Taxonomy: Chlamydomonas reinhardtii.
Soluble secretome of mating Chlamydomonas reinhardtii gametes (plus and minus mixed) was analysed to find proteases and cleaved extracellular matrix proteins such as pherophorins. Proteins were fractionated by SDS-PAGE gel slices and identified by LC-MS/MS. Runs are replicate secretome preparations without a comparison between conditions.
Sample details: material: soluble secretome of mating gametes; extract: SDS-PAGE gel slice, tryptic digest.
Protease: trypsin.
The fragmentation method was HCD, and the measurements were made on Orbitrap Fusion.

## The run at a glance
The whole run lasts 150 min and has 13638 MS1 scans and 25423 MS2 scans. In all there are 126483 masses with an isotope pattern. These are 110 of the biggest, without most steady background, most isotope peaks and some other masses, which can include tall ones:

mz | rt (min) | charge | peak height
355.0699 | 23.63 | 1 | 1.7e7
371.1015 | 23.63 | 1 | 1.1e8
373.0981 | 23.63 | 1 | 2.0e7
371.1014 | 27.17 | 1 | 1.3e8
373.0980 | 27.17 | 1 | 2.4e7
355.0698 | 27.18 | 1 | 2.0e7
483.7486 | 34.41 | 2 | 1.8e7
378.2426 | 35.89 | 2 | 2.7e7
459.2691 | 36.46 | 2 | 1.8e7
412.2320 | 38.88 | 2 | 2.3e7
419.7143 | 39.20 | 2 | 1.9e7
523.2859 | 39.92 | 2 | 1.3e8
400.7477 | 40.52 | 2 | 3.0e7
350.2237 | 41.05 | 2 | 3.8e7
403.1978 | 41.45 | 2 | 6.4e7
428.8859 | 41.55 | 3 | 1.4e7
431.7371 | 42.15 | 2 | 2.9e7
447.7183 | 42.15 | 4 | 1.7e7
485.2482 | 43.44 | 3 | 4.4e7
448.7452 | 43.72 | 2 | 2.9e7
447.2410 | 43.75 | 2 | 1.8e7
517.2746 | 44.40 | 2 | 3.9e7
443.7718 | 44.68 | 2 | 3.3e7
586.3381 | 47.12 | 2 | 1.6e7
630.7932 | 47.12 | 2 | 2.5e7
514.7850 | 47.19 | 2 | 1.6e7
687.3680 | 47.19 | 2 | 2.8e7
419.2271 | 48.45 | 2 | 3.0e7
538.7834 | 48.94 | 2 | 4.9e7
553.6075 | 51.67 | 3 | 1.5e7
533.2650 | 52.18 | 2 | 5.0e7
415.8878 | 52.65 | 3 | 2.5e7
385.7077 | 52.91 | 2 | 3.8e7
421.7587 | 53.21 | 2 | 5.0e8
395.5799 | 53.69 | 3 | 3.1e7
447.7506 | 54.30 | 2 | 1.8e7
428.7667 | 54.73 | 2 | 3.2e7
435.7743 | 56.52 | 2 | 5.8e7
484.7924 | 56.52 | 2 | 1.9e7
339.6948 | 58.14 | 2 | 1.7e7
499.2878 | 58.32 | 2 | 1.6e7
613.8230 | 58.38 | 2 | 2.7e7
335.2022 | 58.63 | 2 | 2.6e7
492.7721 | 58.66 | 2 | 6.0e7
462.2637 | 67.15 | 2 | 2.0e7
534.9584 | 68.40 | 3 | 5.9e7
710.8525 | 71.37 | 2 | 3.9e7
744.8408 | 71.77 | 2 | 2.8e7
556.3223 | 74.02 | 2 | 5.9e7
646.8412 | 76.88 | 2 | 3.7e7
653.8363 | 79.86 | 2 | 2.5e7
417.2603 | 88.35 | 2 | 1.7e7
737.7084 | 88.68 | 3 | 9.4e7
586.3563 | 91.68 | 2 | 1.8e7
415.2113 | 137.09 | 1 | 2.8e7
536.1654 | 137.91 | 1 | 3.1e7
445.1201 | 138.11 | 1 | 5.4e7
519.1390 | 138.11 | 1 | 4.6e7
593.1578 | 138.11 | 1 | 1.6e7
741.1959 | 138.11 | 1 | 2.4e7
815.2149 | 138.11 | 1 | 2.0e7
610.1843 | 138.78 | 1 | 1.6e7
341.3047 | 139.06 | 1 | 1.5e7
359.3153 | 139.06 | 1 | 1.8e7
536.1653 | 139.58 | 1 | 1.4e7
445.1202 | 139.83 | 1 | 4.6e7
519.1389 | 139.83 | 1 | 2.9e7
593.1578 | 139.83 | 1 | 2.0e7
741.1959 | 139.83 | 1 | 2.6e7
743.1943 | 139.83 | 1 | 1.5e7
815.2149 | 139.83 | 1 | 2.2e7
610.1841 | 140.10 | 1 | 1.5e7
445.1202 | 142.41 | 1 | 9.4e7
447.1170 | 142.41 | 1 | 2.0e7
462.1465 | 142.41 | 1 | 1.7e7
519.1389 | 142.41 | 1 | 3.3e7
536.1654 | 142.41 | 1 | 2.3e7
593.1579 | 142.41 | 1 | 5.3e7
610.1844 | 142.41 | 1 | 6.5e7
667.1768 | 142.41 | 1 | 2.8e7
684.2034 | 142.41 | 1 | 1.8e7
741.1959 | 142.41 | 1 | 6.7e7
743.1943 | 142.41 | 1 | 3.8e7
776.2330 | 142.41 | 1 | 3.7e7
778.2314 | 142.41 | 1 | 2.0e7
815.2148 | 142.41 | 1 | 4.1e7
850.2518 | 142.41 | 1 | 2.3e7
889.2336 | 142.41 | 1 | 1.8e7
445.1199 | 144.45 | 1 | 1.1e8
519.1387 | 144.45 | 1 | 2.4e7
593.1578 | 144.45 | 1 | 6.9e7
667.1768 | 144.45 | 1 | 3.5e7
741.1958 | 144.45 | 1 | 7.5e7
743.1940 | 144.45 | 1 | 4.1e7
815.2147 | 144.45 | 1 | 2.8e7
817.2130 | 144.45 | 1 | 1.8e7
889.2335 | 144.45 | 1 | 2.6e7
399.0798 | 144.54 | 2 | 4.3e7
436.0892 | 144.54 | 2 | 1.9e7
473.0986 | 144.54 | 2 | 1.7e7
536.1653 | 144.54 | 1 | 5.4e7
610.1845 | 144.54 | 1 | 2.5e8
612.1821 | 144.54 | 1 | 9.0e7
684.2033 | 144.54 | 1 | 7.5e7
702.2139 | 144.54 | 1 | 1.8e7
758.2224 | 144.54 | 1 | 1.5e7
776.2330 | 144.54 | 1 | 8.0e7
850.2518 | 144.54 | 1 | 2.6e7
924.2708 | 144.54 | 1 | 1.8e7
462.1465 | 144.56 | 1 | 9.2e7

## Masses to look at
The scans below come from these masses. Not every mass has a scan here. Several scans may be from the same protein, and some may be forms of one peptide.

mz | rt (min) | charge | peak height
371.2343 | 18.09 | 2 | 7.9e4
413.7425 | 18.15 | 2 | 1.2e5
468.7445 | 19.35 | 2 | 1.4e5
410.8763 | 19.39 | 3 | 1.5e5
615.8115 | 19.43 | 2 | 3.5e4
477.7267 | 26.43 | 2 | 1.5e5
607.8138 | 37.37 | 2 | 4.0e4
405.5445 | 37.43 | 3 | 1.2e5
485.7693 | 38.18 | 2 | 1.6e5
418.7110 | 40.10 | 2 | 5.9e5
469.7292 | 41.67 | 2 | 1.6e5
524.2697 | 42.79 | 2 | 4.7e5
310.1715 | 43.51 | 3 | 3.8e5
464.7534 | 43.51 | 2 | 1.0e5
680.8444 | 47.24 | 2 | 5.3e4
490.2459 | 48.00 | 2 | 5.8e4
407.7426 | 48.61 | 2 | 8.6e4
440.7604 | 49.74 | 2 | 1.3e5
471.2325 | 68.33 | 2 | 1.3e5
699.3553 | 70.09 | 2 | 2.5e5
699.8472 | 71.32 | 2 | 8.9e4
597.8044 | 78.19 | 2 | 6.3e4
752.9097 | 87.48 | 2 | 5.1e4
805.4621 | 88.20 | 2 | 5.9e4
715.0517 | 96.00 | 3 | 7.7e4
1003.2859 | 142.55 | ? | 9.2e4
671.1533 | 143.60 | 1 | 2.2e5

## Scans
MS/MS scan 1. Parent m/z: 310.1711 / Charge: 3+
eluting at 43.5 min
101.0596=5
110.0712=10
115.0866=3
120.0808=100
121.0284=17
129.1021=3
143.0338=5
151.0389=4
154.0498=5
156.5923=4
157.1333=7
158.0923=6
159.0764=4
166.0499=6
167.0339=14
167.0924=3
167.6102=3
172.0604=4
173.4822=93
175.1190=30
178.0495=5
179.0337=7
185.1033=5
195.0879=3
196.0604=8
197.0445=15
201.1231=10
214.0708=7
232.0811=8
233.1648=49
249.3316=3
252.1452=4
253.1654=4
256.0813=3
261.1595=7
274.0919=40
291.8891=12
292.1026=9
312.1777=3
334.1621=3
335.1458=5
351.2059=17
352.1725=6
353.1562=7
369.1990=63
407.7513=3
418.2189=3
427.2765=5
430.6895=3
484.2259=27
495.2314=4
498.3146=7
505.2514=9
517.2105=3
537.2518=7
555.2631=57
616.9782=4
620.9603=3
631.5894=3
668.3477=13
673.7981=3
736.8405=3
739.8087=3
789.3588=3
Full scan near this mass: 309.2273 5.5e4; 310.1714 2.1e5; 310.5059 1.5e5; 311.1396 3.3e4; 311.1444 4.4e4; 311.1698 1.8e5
Candidate: IFLADGHR (0.99)
Source protein: Aspartate aminotransferase (CHLRE_06g257950v5, A0A2K3DMH6)
Ion assignments: 110.0712 (imm. H); 120.0808 (imm. F); 156.5923 (y2^2+); 158.0923 (y1-NH3); 167.0924 (internal GH-CO); 175.1190 (y1); 185.1033 (y3^2+); 195.0879 (internal GH); 233.1648 (a2); 261.1595 (b2); 312.1777 (y2); 352.1725 (y3-NH3); 369.1990 (y3); 484.2259 (y4); 537.2518 (y5-H2O); 555.2631 (y5); 668.3477 (y6)

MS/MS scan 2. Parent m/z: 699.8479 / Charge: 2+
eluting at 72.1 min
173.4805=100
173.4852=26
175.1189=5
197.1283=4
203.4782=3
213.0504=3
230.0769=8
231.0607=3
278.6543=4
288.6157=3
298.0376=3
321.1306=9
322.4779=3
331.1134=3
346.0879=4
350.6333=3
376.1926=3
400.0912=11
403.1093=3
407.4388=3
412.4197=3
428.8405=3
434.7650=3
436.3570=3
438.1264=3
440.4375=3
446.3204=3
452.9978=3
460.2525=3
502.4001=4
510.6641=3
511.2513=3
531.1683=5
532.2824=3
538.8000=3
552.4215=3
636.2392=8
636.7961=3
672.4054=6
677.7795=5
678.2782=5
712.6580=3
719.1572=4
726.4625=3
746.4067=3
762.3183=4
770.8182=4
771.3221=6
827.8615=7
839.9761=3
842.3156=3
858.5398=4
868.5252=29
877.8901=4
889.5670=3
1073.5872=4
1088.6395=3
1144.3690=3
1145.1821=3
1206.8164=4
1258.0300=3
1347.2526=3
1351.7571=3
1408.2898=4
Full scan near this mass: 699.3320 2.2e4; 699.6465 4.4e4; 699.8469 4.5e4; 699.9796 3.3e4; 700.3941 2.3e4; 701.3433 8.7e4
Candidate: DDN(+0.98)GQPVVLDAVR (0.99)
Source protein: Aspartate aminotransferase (CHLRE_06g257950v5, A0A2K3DMH6)
Ion assignments: 175.1189 (y1); 213.0504 (b2-H2O); 231.0607 (b2); 346.0879 (b3); 403.1093 (b4); 434.7650 (y8^2+); 460.2525 (y4); 531.1683 (b5); 672.4054 (y6); 868.5252 (y8)

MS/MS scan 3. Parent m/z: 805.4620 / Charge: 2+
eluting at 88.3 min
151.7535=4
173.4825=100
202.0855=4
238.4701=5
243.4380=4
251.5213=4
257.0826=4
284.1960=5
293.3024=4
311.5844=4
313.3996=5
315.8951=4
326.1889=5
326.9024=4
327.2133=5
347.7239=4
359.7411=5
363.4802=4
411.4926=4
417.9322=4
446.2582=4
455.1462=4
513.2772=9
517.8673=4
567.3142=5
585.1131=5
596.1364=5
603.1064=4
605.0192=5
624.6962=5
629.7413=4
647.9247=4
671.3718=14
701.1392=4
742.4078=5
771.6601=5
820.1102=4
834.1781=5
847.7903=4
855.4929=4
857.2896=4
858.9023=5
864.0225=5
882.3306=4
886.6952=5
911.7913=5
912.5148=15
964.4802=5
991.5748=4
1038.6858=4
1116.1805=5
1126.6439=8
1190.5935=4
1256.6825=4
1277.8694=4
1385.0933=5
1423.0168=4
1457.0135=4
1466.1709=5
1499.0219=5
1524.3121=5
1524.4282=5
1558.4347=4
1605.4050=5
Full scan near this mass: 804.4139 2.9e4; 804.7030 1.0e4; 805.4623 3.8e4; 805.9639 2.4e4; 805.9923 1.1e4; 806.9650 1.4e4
Candidate: VAIAETLGLAPGATTPK (0.90)
Source protein: Fe-hydrogenase (hyd1, Q9FYU1)
Ion assignments: 284.1960 (b3); 446.2582 (y4); 567.3142 (b6-H2O); 671.3718 (y7); 742.4078 (y8); 855.4929 (y9); 912.5148 (y10); 1126.6439 (y12)

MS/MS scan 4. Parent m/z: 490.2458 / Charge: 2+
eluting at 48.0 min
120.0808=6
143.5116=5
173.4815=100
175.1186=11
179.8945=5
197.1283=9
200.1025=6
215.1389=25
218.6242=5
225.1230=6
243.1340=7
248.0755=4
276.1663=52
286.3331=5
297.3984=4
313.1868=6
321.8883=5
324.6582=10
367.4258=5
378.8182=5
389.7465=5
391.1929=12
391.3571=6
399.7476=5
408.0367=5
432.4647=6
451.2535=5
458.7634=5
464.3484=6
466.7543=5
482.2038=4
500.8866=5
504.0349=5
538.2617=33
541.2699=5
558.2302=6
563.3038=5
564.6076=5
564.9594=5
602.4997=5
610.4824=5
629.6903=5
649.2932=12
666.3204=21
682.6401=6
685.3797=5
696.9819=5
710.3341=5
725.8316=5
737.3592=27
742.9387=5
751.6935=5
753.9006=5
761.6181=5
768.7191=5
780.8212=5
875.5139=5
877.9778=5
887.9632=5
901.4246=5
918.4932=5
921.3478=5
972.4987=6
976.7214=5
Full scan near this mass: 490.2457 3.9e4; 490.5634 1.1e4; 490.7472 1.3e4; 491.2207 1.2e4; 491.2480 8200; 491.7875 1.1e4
Candidate: ELAQFDTR (0.99)
Source protein: ADP-ribosylhydrolase ARH3 (CHLRE_06g278157v5, A0A2K3DNZ9)
Ion assignments: 120.0808 (imm. F); 175.1186 (y1); 215.1389 (a2); 225.1230 (b2-H2O); 243.1340 (b2); 276.1663 (y2); 313.1868 (internal LAQ); 324.6582 (y5-H2O^2+); 391.1929 (y3); 538.2617 (y4); 649.2932 (y5-NH3); 666.3204 (y5); 737.3592 (y6)

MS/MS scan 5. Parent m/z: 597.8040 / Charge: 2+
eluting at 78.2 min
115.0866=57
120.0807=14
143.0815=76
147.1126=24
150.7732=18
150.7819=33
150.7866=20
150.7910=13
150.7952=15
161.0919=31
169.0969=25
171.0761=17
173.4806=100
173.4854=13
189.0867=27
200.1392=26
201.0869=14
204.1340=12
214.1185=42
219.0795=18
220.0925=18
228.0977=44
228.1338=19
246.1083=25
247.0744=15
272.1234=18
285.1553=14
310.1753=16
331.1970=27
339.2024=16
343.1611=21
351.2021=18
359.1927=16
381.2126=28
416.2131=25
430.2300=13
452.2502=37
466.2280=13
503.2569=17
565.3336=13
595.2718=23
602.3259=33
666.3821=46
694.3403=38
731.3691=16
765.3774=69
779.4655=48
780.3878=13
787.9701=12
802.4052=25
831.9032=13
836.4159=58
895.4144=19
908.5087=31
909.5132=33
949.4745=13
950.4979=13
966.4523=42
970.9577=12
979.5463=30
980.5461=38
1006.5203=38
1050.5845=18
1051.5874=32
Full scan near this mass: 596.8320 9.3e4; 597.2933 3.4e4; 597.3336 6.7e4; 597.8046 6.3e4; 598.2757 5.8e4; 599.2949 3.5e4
Candidate: TSGLAAVEDFGK (0.99)
Source protein: NADP-dependent oxidoreductase domain-containing protein (CHLRE_16g684750v5, A0A2K3CUT8)
Ion assignments: 120.0807 (imm. F); 147.1126 (y1); 161.0919 (a2); 171.0761 (b2-H2O); 189.0867 (b2); 204.1340 (y2); 228.0977 (b3-H2O); 246.1083 (b3); 331.1970 (a4); 351.2021 (y3); 359.1927 (b4); 430.2300 (b5); 466.2280 (y4); 595.2718 (y5); 694.3403 (y6); 765.3774 (y7); 836.4159 (y8); 1006.5203 (y10)
Likely also present: AAAAELTLAAYK (2+, m/z 596.83): 143.0815 (b2); 214.1185 (b3); 285.1553 (b4); 310.1753 (y2); 381.2126 (y3); 452.2502 (y4); 565.3336 (y5); 666.3821 (y6); 779.4655 (y7); 908.5087 (y8); 979.5463 (y9); 1050.5845 (y10)

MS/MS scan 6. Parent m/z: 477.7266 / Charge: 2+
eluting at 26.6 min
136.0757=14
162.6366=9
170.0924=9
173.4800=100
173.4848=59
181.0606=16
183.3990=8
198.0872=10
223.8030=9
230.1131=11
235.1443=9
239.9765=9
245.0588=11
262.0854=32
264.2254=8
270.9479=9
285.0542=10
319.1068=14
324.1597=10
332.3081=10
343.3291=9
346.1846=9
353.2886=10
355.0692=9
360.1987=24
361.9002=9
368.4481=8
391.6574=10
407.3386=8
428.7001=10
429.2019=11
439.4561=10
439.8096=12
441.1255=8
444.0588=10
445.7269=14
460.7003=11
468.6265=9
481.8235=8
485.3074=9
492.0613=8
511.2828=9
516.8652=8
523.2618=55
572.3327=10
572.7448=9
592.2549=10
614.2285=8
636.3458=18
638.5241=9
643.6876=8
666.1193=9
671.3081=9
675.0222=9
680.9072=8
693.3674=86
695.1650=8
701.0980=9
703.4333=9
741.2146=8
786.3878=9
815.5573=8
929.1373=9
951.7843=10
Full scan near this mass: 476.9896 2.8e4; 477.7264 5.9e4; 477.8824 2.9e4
Candidate: NM(+15.99)GLYGQR (0.99)
Source protein: Aspartate aminotransferase (CHLRE_06g257950v5, A0A2K3DMH6)
Ion assignments: 136.0757 (imm. Y); 198.0872 (b2-CH4SO); 245.0588 (b2-NH3); 262.0854 (b2); 319.1068 (b3); 360.1987 (y3); 445.7269 (parent-CH4SO^2+); 523.2618 (y4); 636.3458 (y5); 693.3674 (y6)

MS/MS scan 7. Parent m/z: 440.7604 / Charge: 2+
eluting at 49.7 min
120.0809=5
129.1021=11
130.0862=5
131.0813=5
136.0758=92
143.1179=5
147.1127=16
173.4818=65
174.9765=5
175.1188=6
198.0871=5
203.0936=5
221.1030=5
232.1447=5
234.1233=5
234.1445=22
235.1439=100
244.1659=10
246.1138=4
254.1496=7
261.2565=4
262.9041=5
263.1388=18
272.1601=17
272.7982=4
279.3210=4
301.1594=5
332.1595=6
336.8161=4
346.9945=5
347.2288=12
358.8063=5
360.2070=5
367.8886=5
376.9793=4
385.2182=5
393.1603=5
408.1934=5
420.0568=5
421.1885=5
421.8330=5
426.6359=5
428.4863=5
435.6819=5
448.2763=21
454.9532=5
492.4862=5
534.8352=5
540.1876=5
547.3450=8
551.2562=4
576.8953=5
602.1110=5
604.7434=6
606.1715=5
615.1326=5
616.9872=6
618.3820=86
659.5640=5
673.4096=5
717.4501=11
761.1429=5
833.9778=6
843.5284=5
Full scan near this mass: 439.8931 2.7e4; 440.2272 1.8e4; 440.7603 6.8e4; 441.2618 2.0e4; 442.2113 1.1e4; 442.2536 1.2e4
Candidate: YVAVTLSK (0.99)
Source protein: peptidylprolyl isomerase (CHLRE_10g417500v5, A0A2K3D8X0)
Ion assignments: 129.1021 (y1-H2O); 130.0862 (y1-NH3); 136.0758 (imm. Y); 147.1127 (y1); 234.1445 (y2); 235.1439 (a2); 254.1496 (internal AVT-H2O); 263.1388 (b2); 272.1601 (internal AVT); 347.2288 (y3); 448.2763 (y4); 547.3450 (y5); 618.3820 (y6); 717.4501 (y7)

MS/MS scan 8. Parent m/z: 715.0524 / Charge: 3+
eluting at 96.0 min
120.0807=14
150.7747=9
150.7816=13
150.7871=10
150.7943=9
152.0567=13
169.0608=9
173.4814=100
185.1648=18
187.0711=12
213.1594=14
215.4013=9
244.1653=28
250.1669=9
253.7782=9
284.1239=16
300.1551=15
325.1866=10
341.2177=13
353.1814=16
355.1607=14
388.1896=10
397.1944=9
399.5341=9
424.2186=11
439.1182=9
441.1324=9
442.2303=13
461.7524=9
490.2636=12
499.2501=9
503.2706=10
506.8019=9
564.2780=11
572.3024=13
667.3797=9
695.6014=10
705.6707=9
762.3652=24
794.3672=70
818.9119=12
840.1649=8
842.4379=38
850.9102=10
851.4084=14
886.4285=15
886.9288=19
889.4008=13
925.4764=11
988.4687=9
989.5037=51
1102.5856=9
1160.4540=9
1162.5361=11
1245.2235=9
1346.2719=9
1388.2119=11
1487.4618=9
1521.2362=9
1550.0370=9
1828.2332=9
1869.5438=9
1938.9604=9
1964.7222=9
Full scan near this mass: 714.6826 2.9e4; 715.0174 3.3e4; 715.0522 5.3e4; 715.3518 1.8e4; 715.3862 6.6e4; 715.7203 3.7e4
Candidate: LVQPASAATTTLFGNVEQAPK (0.90)
Source protein: Aspartate aminotransferase (CHLRE_06g257950v5, A0A2K3DMH6)
Ion assignments: 120.0807 (imm. F); 185.1648 (a2); 213.1594 (b2); 244.1653 (y2); 325.1866 (internal VQP); 341.2177 (b3); 499.2501 (internal PASAAT); 572.3024 (y5); 667.3797 (b7); 842.4379 (y8); 989.5037 (y9); 1102.5856 (y10)

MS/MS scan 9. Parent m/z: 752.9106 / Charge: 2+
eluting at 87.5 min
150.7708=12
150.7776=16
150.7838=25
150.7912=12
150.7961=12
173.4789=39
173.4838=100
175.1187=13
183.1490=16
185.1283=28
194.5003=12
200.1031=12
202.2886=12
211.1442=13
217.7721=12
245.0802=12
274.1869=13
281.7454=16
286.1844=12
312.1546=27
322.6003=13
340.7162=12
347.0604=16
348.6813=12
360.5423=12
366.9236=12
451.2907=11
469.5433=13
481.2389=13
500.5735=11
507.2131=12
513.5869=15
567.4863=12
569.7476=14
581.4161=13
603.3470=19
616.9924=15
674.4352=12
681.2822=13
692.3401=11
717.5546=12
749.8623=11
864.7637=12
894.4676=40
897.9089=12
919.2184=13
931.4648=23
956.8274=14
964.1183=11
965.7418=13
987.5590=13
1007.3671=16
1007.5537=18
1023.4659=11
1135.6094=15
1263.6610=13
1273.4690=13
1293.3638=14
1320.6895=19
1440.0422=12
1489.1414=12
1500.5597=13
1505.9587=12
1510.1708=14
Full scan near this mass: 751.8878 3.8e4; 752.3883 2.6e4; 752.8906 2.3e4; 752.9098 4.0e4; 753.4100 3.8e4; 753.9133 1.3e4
Candidate: IAANQLQYSLLDR (0.99)
Source protein: NADP-dependent oxidoreductase domain-containing protein (CHLRE_16g684750v5, A0A2K3CUT8)
Ion assignments: 175.1187 (y1); 185.1283 (b2); 481.2389 (b5-NH3); 603.3470 (y5); 894.4676 (y7); 1007.5537 (y8); 1135.6094 (y9); 1320.6895 (y11)

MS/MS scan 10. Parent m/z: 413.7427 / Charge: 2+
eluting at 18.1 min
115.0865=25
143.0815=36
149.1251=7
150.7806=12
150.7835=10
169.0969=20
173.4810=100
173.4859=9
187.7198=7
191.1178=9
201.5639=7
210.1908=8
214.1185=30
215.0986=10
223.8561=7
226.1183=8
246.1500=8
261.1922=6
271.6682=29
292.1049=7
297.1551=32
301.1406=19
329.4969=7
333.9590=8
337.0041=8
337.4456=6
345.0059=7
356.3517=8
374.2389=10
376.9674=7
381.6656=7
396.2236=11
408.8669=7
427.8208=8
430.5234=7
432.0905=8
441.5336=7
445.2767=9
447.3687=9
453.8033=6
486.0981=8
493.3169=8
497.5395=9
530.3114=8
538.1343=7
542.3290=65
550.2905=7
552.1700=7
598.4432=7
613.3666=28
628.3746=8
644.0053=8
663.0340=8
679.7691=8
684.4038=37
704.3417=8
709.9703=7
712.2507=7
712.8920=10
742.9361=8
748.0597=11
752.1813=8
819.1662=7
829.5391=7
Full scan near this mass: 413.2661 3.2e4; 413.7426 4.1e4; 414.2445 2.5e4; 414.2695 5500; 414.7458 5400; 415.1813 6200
Candidate: AAAAAGPVAK (0.90)
Source protein: Uncharacterized protein (CHLRE_07g322100v5, A8I788)
Ion assignments: 115.0865 (a2); 143.0815 (b2); 214.1185 (b3); 226.1183 (internal AGP); 271.6682 (y6^2+); 297.1551 (internal AAGP); 542.3290 (y6); 613.3666 (y7); 684.4038 (y8)

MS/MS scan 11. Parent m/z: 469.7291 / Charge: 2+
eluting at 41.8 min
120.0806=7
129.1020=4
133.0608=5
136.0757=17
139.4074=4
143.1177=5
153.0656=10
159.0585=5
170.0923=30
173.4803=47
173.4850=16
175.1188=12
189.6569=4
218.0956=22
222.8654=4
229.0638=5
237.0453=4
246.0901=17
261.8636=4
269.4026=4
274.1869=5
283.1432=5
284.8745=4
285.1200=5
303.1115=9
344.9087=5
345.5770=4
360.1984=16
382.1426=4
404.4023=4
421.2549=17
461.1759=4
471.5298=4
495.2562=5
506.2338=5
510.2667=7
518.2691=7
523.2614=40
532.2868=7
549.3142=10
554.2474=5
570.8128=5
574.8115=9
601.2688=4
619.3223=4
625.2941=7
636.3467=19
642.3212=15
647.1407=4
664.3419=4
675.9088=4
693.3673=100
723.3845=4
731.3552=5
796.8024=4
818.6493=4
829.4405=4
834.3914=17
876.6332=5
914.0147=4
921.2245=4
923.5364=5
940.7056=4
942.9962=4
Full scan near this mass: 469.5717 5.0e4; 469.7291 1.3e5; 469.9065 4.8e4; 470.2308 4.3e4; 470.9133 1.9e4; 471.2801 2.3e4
Compared with scan 6, this peptide measures about 16.00 Da lighter. The peaks in common include that scan's y3, y4, y5 and y6. Shifted by that mass: scan 6's b2 to 246.0901, b3 to 303.1115.
Candidate: NMGLYGQR (0.99)
Source protein: Aspartate aminotransferase (CHLRE_06g257950v5, A0A2K3DMH6)
Ion assignments: 136.0757 (imm. Y); 175.1188 (y1); 218.0956 (a2); 229.0638 (b2-NH3); 246.0901 (b2); 303.1115 (b3); 360.1984 (y3); 506.2338 (y4-NH3); 523.2614 (y4); 619.3223 (y5-NH3); 636.3467 (y5); 693.3673 (y6)

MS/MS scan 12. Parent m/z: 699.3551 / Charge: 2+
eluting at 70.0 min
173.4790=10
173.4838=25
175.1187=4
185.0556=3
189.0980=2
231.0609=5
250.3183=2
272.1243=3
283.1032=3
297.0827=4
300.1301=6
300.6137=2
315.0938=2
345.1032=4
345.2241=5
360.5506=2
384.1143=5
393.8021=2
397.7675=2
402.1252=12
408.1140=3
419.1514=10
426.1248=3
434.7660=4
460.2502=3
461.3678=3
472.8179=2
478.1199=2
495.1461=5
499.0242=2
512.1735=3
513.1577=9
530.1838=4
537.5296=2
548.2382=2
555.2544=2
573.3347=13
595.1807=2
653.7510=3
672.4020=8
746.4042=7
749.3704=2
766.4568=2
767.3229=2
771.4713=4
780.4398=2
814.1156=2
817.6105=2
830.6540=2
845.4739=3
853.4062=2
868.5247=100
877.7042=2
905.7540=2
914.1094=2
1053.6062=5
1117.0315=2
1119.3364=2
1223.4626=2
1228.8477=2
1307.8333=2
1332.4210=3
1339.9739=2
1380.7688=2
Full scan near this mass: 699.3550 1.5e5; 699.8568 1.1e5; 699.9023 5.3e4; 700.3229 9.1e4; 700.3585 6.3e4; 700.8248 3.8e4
Relative to scan 2, this peptide measures about 0.99 Da lighter. Shared peaks include scan 2's b2, y1, y4, y6, y8 and y8^2+. Shifted by that mass: scan 2's b3 to 345.1032, b4 to 402.1252, b5 to 530.1838.
Candidate: DDNGQPVVLDAVR (0.99)
Source protein: Aspartate aminotransferase (CHLRE_06g257950v5, A0A2K3DMH6)
Ion assignments: 175.1187 (y1); 231.0609 (b2); 300.1301 (internal NGQ); 345.1032 (b3); 345.2241 (y3); 384.1143 (b4-H2O); 402.1252 (b4); 434.7660 (y8^2+); 460.2502 (y4); 512.1735 (b5-H2O); 513.1577 (b5-NH3); 530.1838 (b5); 573.3347 (y5); 672.4020 (y6); 771.4713 (y7); 868.5247 (y8); 1053.6062 (y10)

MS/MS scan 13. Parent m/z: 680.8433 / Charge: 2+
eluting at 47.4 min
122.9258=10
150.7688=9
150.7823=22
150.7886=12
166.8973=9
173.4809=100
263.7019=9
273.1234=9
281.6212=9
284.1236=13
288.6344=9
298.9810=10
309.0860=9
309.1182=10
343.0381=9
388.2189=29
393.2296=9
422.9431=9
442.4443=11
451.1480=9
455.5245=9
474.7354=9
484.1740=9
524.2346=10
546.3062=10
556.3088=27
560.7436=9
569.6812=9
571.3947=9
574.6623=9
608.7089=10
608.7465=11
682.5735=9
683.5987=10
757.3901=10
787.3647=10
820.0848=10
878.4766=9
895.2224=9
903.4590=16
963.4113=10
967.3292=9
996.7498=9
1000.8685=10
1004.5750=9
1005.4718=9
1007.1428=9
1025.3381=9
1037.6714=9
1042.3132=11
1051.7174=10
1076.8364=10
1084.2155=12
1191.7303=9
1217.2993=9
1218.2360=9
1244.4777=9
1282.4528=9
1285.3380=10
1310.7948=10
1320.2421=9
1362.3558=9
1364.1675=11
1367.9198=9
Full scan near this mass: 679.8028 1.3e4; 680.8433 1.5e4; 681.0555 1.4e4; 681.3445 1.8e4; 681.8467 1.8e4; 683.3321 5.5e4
Candidate: ETNITM(+15.99)VPAPGSK (0.60)
Source protein: Fe-hydrogenase (hyd1, Q9FYU1), if the peptide is right
Ion assignments: 388.2189 (y4); 556.3088 (y6); 787.3647 (b7-H2O); 903.4590 (y9)

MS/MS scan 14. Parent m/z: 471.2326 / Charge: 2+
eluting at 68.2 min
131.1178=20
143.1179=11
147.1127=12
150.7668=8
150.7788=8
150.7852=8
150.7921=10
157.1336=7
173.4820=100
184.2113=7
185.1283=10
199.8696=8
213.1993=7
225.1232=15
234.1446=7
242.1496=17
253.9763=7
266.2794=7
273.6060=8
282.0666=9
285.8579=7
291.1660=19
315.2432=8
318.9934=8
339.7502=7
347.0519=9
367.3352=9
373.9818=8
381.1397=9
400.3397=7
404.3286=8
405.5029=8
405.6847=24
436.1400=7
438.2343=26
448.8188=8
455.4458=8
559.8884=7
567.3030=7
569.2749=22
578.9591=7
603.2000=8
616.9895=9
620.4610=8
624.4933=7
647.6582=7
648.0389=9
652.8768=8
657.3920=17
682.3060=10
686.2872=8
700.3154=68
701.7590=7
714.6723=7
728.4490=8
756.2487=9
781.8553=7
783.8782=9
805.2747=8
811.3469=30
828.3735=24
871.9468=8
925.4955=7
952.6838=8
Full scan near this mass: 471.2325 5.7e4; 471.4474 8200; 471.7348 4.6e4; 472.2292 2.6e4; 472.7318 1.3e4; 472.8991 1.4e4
Candidate: not identified

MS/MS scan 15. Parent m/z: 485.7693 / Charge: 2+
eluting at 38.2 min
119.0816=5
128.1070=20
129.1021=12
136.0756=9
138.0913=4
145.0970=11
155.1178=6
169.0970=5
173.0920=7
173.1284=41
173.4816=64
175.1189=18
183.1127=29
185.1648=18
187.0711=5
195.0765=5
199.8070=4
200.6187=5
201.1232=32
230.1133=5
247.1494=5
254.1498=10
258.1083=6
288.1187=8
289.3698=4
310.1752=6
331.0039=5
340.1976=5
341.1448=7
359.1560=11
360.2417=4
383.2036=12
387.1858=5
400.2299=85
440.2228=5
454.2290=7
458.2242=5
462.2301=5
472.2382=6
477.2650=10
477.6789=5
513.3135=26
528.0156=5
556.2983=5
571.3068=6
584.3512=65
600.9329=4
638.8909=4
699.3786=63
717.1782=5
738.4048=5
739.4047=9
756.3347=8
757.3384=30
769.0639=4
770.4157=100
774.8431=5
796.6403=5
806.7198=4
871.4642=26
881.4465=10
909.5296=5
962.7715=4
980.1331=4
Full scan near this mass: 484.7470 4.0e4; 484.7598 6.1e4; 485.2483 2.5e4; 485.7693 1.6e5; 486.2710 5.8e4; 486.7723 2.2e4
Candidate: VTADALPAGR (0.99)
Source protein: peptidylprolyl isomerase (CHLRE_10g417500v5, A0A2K3D8X0)
Ion assignments: 145.0970 (internal TA-CO); 169.0970 (internal PA); 173.0920 (internal TA); 173.1284 (a2); 175.1189 (y1); 183.1127 (b2-H2O); 187.0711 (internal AD); 201.1232 (b2); 254.1498 (b3-H2O); 258.1083 (internal ADA); 288.1187 (internal TAD); 359.1560 (internal TADA); 383.2036 (y4-NH3); 387.1858 (b4); 400.2299 (y4); 458.2242 (b5); 513.3135 (y5); 571.3068 (b6); 584.3512 (y6); 699.3786 (y7); 739.4047 (b8); 770.4157 (y8); 871.4642 (y9)

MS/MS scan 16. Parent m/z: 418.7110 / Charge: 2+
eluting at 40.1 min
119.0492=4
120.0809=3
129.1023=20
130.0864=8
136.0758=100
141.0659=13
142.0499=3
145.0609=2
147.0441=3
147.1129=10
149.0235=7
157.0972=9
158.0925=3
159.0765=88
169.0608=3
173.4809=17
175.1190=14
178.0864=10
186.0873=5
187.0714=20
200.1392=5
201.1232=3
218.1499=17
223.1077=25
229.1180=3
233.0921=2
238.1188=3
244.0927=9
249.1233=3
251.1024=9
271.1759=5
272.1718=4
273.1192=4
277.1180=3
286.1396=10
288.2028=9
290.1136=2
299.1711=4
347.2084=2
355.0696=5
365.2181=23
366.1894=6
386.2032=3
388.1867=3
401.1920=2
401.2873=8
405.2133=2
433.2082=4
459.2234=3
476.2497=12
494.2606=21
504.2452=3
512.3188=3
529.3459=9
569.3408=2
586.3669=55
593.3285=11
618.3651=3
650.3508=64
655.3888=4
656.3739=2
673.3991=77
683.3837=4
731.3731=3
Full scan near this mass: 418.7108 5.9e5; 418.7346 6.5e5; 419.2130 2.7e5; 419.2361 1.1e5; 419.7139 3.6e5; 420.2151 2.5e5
Candidate: DAGVEFAK (0.99)
Source protein: Aspartate aminotransferase (CHLRE_06g257950v5, A0A2K3DMH6)
Ion assignments: 120.0809 (imm. F); 129.1023 (y1-H2O); 130.0864 (y1-NH3); 147.1129 (y1); 159.0765 (a2); 169.0608 (b2-H2O); 187.0714 (b2); 200.1392 (y2-H2O); 201.1232 (y2-NH3); 218.1499 (y2); 244.0927 (b3); 286.1396 (internal GVE); 347.2084 (y3-H2O); 365.2181 (y3); 433.2082 (internal GVEF); 476.2497 (y4-H2O); 494.2606 (y4); 593.3285 (y5); 650.3508 (y6)
Likely also present: YSGQILR (2+, m/z 418.73): 175.1190 (y1); 251.1024 (b2); 288.2028 (y2); 401.2873 (y3); 529.3459 (y4); 586.3669 (y5); 673.3991 (y6)

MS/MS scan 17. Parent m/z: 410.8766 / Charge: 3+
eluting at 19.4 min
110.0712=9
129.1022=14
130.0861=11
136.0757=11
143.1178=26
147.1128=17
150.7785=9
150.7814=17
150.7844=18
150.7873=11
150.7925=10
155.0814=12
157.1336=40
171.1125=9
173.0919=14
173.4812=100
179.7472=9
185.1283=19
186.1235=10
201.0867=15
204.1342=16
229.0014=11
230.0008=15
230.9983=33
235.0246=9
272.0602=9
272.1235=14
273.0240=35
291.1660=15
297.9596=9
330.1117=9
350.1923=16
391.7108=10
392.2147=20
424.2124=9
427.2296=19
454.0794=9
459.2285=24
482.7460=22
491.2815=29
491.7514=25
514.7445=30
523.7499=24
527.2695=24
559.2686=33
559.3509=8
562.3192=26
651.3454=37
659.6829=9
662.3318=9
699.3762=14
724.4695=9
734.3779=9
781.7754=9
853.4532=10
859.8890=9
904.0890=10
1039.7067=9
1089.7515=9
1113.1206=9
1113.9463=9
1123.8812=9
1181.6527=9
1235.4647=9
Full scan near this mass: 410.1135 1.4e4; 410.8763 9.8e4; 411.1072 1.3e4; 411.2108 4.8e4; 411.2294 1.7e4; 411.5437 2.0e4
Candidate: LAEAM(+15.99)HAVTSGK (0.99)
Source protein: Aspartate aminotransferase (CHLRE_06g257950v5, A0A2K3DMH6)
Ion assignments: 110.0712 (imm. H); 129.1022 (y1-H2O); 130.0861 (y1-NH3); 147.1128 (y1); 157.1336 (a2); 185.1283 (b2); 186.1235 (y2-H2O); 204.1342 (y2); 272.1235 (internal AEA); 291.1660 (y3); 350.1923 (y7^2+); 392.2147 (y4); 427.2296 (y9-CH4SO^2+); 459.2285 (y9^2+); 491.2815 (y5); 491.7514 (y10-CH4SO^2+); 514.7445 (y10-H2O^2+); 523.7499 (y10^2+); 527.2695 (y11-CH4SO^2+); 559.2686 (y11^2+); 562.3192 (y6); 699.3762 (y7); 853.4532 (y9-CH4SO)

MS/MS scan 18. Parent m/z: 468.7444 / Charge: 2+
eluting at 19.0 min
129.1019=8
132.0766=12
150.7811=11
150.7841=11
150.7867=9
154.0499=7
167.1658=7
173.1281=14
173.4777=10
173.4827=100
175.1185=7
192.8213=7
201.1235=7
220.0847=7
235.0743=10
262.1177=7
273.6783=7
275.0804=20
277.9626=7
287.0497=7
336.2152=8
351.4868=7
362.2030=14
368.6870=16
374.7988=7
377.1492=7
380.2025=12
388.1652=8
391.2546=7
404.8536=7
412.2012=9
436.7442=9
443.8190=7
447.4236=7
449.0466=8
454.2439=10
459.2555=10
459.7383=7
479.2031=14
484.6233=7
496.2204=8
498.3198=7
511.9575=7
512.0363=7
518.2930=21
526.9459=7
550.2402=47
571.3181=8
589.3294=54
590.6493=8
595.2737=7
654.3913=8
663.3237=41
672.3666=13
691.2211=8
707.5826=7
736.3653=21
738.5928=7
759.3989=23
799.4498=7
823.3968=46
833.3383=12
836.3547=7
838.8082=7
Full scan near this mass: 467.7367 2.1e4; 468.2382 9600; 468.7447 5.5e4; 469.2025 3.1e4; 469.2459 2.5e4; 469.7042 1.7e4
Candidate: ISM(+15.99)AGVNTK (0.99)
Source protein: Aspartate aminotransferase (CHLRE_06g257950v5, A0A2K3DMH6)
Ion assignments: 129.1019 (y1-H2O); 173.1281 (a2); 201.1235 (b2); 362.2030 (y3); 368.6870 (y7^2+); 380.2025 (y8-CH4SO^2+); 412.2012 (y8^2+); 436.7442 (parent-CH4SO^2+); 459.7383 (parent-H2O^2+); 518.2930 (y5); 571.3181 (y6-H2O); 589.3294 (y6); 672.3666 (y7-CH4SO); 736.3653 (y7); 759.3989 (y8-CH4SO); 823.3968 (y8)
Likely also present: NC(+57.02)LASC(+57.02)GR (2+, m/z 469.20): 175.1185 (y1); 275.0804 (b2); 388.1652 (b3); 479.2031 (y4); 550.2402 (y5); 663.3237 (y6)

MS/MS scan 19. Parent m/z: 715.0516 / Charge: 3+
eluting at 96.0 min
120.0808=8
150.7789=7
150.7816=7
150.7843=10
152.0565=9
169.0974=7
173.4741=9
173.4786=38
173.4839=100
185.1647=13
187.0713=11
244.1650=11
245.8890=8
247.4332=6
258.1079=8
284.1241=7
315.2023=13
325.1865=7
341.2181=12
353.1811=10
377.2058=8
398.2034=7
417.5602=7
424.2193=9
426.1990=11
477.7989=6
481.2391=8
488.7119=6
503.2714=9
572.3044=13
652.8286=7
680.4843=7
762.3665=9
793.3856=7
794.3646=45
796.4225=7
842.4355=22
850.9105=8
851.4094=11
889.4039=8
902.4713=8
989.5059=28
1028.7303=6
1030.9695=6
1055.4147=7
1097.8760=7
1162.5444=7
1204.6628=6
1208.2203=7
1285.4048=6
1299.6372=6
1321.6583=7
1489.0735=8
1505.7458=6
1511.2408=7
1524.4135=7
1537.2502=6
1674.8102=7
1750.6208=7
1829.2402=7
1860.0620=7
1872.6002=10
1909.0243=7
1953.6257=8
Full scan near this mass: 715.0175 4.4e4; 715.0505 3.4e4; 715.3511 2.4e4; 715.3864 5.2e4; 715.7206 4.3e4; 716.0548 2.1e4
The same precursor as scan 8 and at about the same time. The peaks in common include that scan's b3, y2, y5, y8 and y9.
Candidate: LVQPASAATTTLFGNVEQAPK (0.90)
Source protein: Aspartate aminotransferase (CHLRE_06g257950v5, A0A2K3DMH6)
Ion assignments: 120.0808 (imm. F); 185.1647 (a2); 244.1650 (y2); 315.2023 (y3); 341.2181 (b3); 572.3044 (y5); 842.4355 (y8); 989.5059 (y9)

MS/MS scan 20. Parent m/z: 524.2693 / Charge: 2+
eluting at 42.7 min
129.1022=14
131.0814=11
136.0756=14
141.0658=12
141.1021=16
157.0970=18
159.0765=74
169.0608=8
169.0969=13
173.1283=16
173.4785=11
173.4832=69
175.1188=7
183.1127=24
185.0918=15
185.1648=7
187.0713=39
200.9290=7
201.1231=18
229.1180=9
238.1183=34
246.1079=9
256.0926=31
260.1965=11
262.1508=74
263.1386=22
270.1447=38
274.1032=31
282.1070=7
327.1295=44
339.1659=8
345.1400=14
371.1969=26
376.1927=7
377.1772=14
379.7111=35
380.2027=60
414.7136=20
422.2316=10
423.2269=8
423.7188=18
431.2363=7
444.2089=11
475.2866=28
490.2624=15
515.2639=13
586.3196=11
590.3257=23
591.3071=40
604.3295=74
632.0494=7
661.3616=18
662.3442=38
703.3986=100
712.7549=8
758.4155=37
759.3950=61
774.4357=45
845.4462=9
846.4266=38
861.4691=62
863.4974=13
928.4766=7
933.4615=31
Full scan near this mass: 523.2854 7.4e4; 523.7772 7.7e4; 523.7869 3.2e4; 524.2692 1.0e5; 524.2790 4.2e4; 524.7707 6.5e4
Candidate: DASAVESQLK (0.99)
Source protein: Aspartate aminotransferase (CHLRE_06g257950v5, A0A2K3DMH6)
Ion assignments: 129.1022 (y1-H2O); 159.0765 (a2); 169.0608 (b2-H2O); 187.0713 (b2); 246.1079 (a3); 256.0926 (b3-H2O); 260.1965 (y2); 274.1032 (b3); 327.1295 (b4-H2O); 345.1400 (b4); 422.2316 (y8-H2O^2+); 431.2363 (y8^2+); 444.2089 (b5); 475.2866 (y4); 515.2639 (parent-H2O^2+); 586.3196 (y5-H2O); 604.3295 (y5); 703.3986 (y6); 774.4357 (y7); 861.4691 (y8)

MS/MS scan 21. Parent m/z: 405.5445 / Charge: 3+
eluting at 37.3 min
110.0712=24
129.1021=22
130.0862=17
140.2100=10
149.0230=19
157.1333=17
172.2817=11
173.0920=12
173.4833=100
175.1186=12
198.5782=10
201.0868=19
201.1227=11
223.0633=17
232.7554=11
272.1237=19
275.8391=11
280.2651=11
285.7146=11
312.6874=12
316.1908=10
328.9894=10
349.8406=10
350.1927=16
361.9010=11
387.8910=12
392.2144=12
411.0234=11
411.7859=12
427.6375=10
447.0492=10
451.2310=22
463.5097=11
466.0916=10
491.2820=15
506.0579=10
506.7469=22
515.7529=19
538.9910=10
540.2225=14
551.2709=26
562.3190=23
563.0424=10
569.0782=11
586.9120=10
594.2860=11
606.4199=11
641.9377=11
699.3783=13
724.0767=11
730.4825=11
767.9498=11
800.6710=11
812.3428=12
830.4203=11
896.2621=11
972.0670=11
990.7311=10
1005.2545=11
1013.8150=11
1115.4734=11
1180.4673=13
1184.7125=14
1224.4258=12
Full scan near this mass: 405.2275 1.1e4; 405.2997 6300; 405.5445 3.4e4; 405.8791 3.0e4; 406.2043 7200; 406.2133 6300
Against scan 17, this peptide measures about 16.00 Da lighter. Recurring here: that scan's y4, y5, y6, y7 and y7^2+. Moved by the same mass, divided by the ion's charge: that scan's y9^2+ to 451.2310, y10^2+ to 515.7529, y11^2+ to 551.2709.
Candidate: LAEAMHAVTSGK (0.99)
Source protein: Aspartate aminotransferase (CHLRE_06g257950v5, A0A2K3DMH6)
Ion assignments: 110.0712 (imm. H); 129.1021 (y1-H2O); 130.0862 (y1-NH3); 157.1333 (a2); 272.1237 (internal AEA); 350.1927 (y7^2+); 392.2144 (y4); 451.2310 (y9^2+); 491.2820 (y5); 506.7469 (y10-H2O^2+); 515.7529 (y10^2+); 551.2709 (y11^2+); 562.3190 (y6); 699.3783 (y7); 830.4203 (y8)

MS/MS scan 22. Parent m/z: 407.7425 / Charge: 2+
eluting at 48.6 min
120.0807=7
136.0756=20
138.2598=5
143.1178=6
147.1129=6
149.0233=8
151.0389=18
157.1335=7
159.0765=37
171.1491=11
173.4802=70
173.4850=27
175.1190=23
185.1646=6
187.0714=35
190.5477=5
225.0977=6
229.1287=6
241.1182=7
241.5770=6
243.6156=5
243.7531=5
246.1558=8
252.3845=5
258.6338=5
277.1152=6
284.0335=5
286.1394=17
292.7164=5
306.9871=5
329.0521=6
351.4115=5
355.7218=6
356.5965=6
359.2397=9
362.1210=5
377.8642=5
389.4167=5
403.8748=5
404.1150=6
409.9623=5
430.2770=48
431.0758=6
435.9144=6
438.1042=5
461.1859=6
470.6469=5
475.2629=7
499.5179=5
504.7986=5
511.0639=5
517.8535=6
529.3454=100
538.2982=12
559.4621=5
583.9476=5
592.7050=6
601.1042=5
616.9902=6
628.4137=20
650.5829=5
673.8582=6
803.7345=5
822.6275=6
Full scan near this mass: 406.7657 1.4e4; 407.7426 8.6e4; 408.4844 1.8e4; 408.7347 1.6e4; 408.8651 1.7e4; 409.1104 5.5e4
Candidate: DAVVALAR (0.99)
Source protein: ADP-ribosylhydrolase ARH3 (CHLRE_06g278157v5, A0A2K3DNZ9)
Ion assignments: 159.0765 (a2); 175.1190 (y1); 187.0714 (b2); 229.1287 (y2-NH3); 246.1558 (y2); 286.1394 (b3); 359.2397 (y3); 430.2770 (y4); 529.3454 (y5); 628.4137 (y6)

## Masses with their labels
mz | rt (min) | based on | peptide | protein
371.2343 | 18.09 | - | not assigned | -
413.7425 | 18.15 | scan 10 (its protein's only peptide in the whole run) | AAAAAGPVAK | Uncharacterized protein (A8I788) (rests on one peptide)
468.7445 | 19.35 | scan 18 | ISM(+15.99)AGVNTK | Aspartate aminotransferase (A0A2K3DMH6)
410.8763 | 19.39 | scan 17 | LAEAM(+15.99)HAVTSGK | Aspartate aminotransferase (A0A2K3DMH6)
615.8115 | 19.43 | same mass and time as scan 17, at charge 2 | LAEAM(+15.99)HAVTSGK | Aspartate aminotransferase (A0A2K3DMH6)
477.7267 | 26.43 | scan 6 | NM(+15.99)GLYGQR | Aspartate aminotransferase (A0A2K3DMH6)
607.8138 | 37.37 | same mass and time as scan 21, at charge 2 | LAEAMHAVTSGK | Aspartate aminotransferase (A0A2K3DMH6)
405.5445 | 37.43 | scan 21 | LAEAMHAVTSGK | Aspartate aminotransferase (A0A2K3DMH6)
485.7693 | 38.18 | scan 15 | VTADALPAGR | peptidylprolyl isomerase (A0A2K3D8X0)
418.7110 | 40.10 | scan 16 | DAGVEFAK | Aspartate aminotransferase (A0A2K3DMH6)
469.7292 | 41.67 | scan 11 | NMGLYGQR | Aspartate aminotransferase (A0A2K3DMH6)
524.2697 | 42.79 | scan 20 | DASAVESQLK | Aspartate aminotransferase (A0A2K3DMH6)
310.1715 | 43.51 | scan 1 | IFLADGHR | Aspartate aminotransferase (A0A2K3DMH6)
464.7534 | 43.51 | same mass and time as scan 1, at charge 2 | IFLADGHR | Aspartate aminotransferase (A0A2K3DMH6)
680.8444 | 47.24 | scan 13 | ETNITM(+15.99)VPAPGSK (uncertain) | hyd1, if the peptide is right
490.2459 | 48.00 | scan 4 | ELAQFDTR | ADP-ribosylhydrolase ARH3 (A0A2K3DNZ9)
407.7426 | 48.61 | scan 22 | DAVVALAR | ADP-ribosylhydrolase ARH3 (A0A2K3DNZ9)
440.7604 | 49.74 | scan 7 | YVAVTLSK | peptidylprolyl isomerase (A0A2K3D8X0)
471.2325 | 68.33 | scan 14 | not assigned | -
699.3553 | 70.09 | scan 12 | DDNGQPVVLDAVR | Aspartate aminotransferase (A0A2K3DMH6)
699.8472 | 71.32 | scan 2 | DDN(+0.98)GQPVVLDAVR | Aspartate aminotransferase (A0A2K3DMH6)
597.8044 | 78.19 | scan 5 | TSGLAAVEDFGK | NADP-dependent oxidoreductase domain-containing protein (A0A2K3CUT8)
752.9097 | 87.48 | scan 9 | IAANQLQYSLLDR | NADP-dependent oxidoreductase domain-containing protein (A0A2K3CUT8)
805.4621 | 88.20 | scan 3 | VAIAETLGLAPGATTPK | hyd1
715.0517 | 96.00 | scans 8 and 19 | LVQPASAATTTLFGNVEQAPK | Aspartate aminotransferase (A0A2K3DMH6)
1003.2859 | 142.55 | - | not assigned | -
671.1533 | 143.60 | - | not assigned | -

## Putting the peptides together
- Scans 1, 2, 6, 8, 11, 12, 16, 17, 18, 19, 20 and 21: 8 peptides of Aspartate aminotransferase (CHLRE_06g257950v5, A0A2K3DMH6). These scans cover residues 27-47, 75-87, 175-182, 267-274, 284-291, 304-313, 412-420 and 425-436 of its 437 residues.
- Scans 4 and 22: 2 peptides of ADP-ribosylhydrolase ARH3 (CHLRE_06g278157v5, A0A2K3DNZ9). These scans cover residues 410-425 of its 426 residues.
- Scans 5 and 9: 2 peptides of NADP-dependent oxidoreductase domain-containing protein (CHLRE_16g684750v5, A0A2K3CUT8). These scans cover residues 59-70 and 199-211 of its 361 residues.
- Scans 7 and 15: 2 peptides of peptidylprolyl isomerase (CHLRE_10g417500v5, A0A2K3D8X0). These scans cover residues 21-30 and 103-110 of its 323 residues.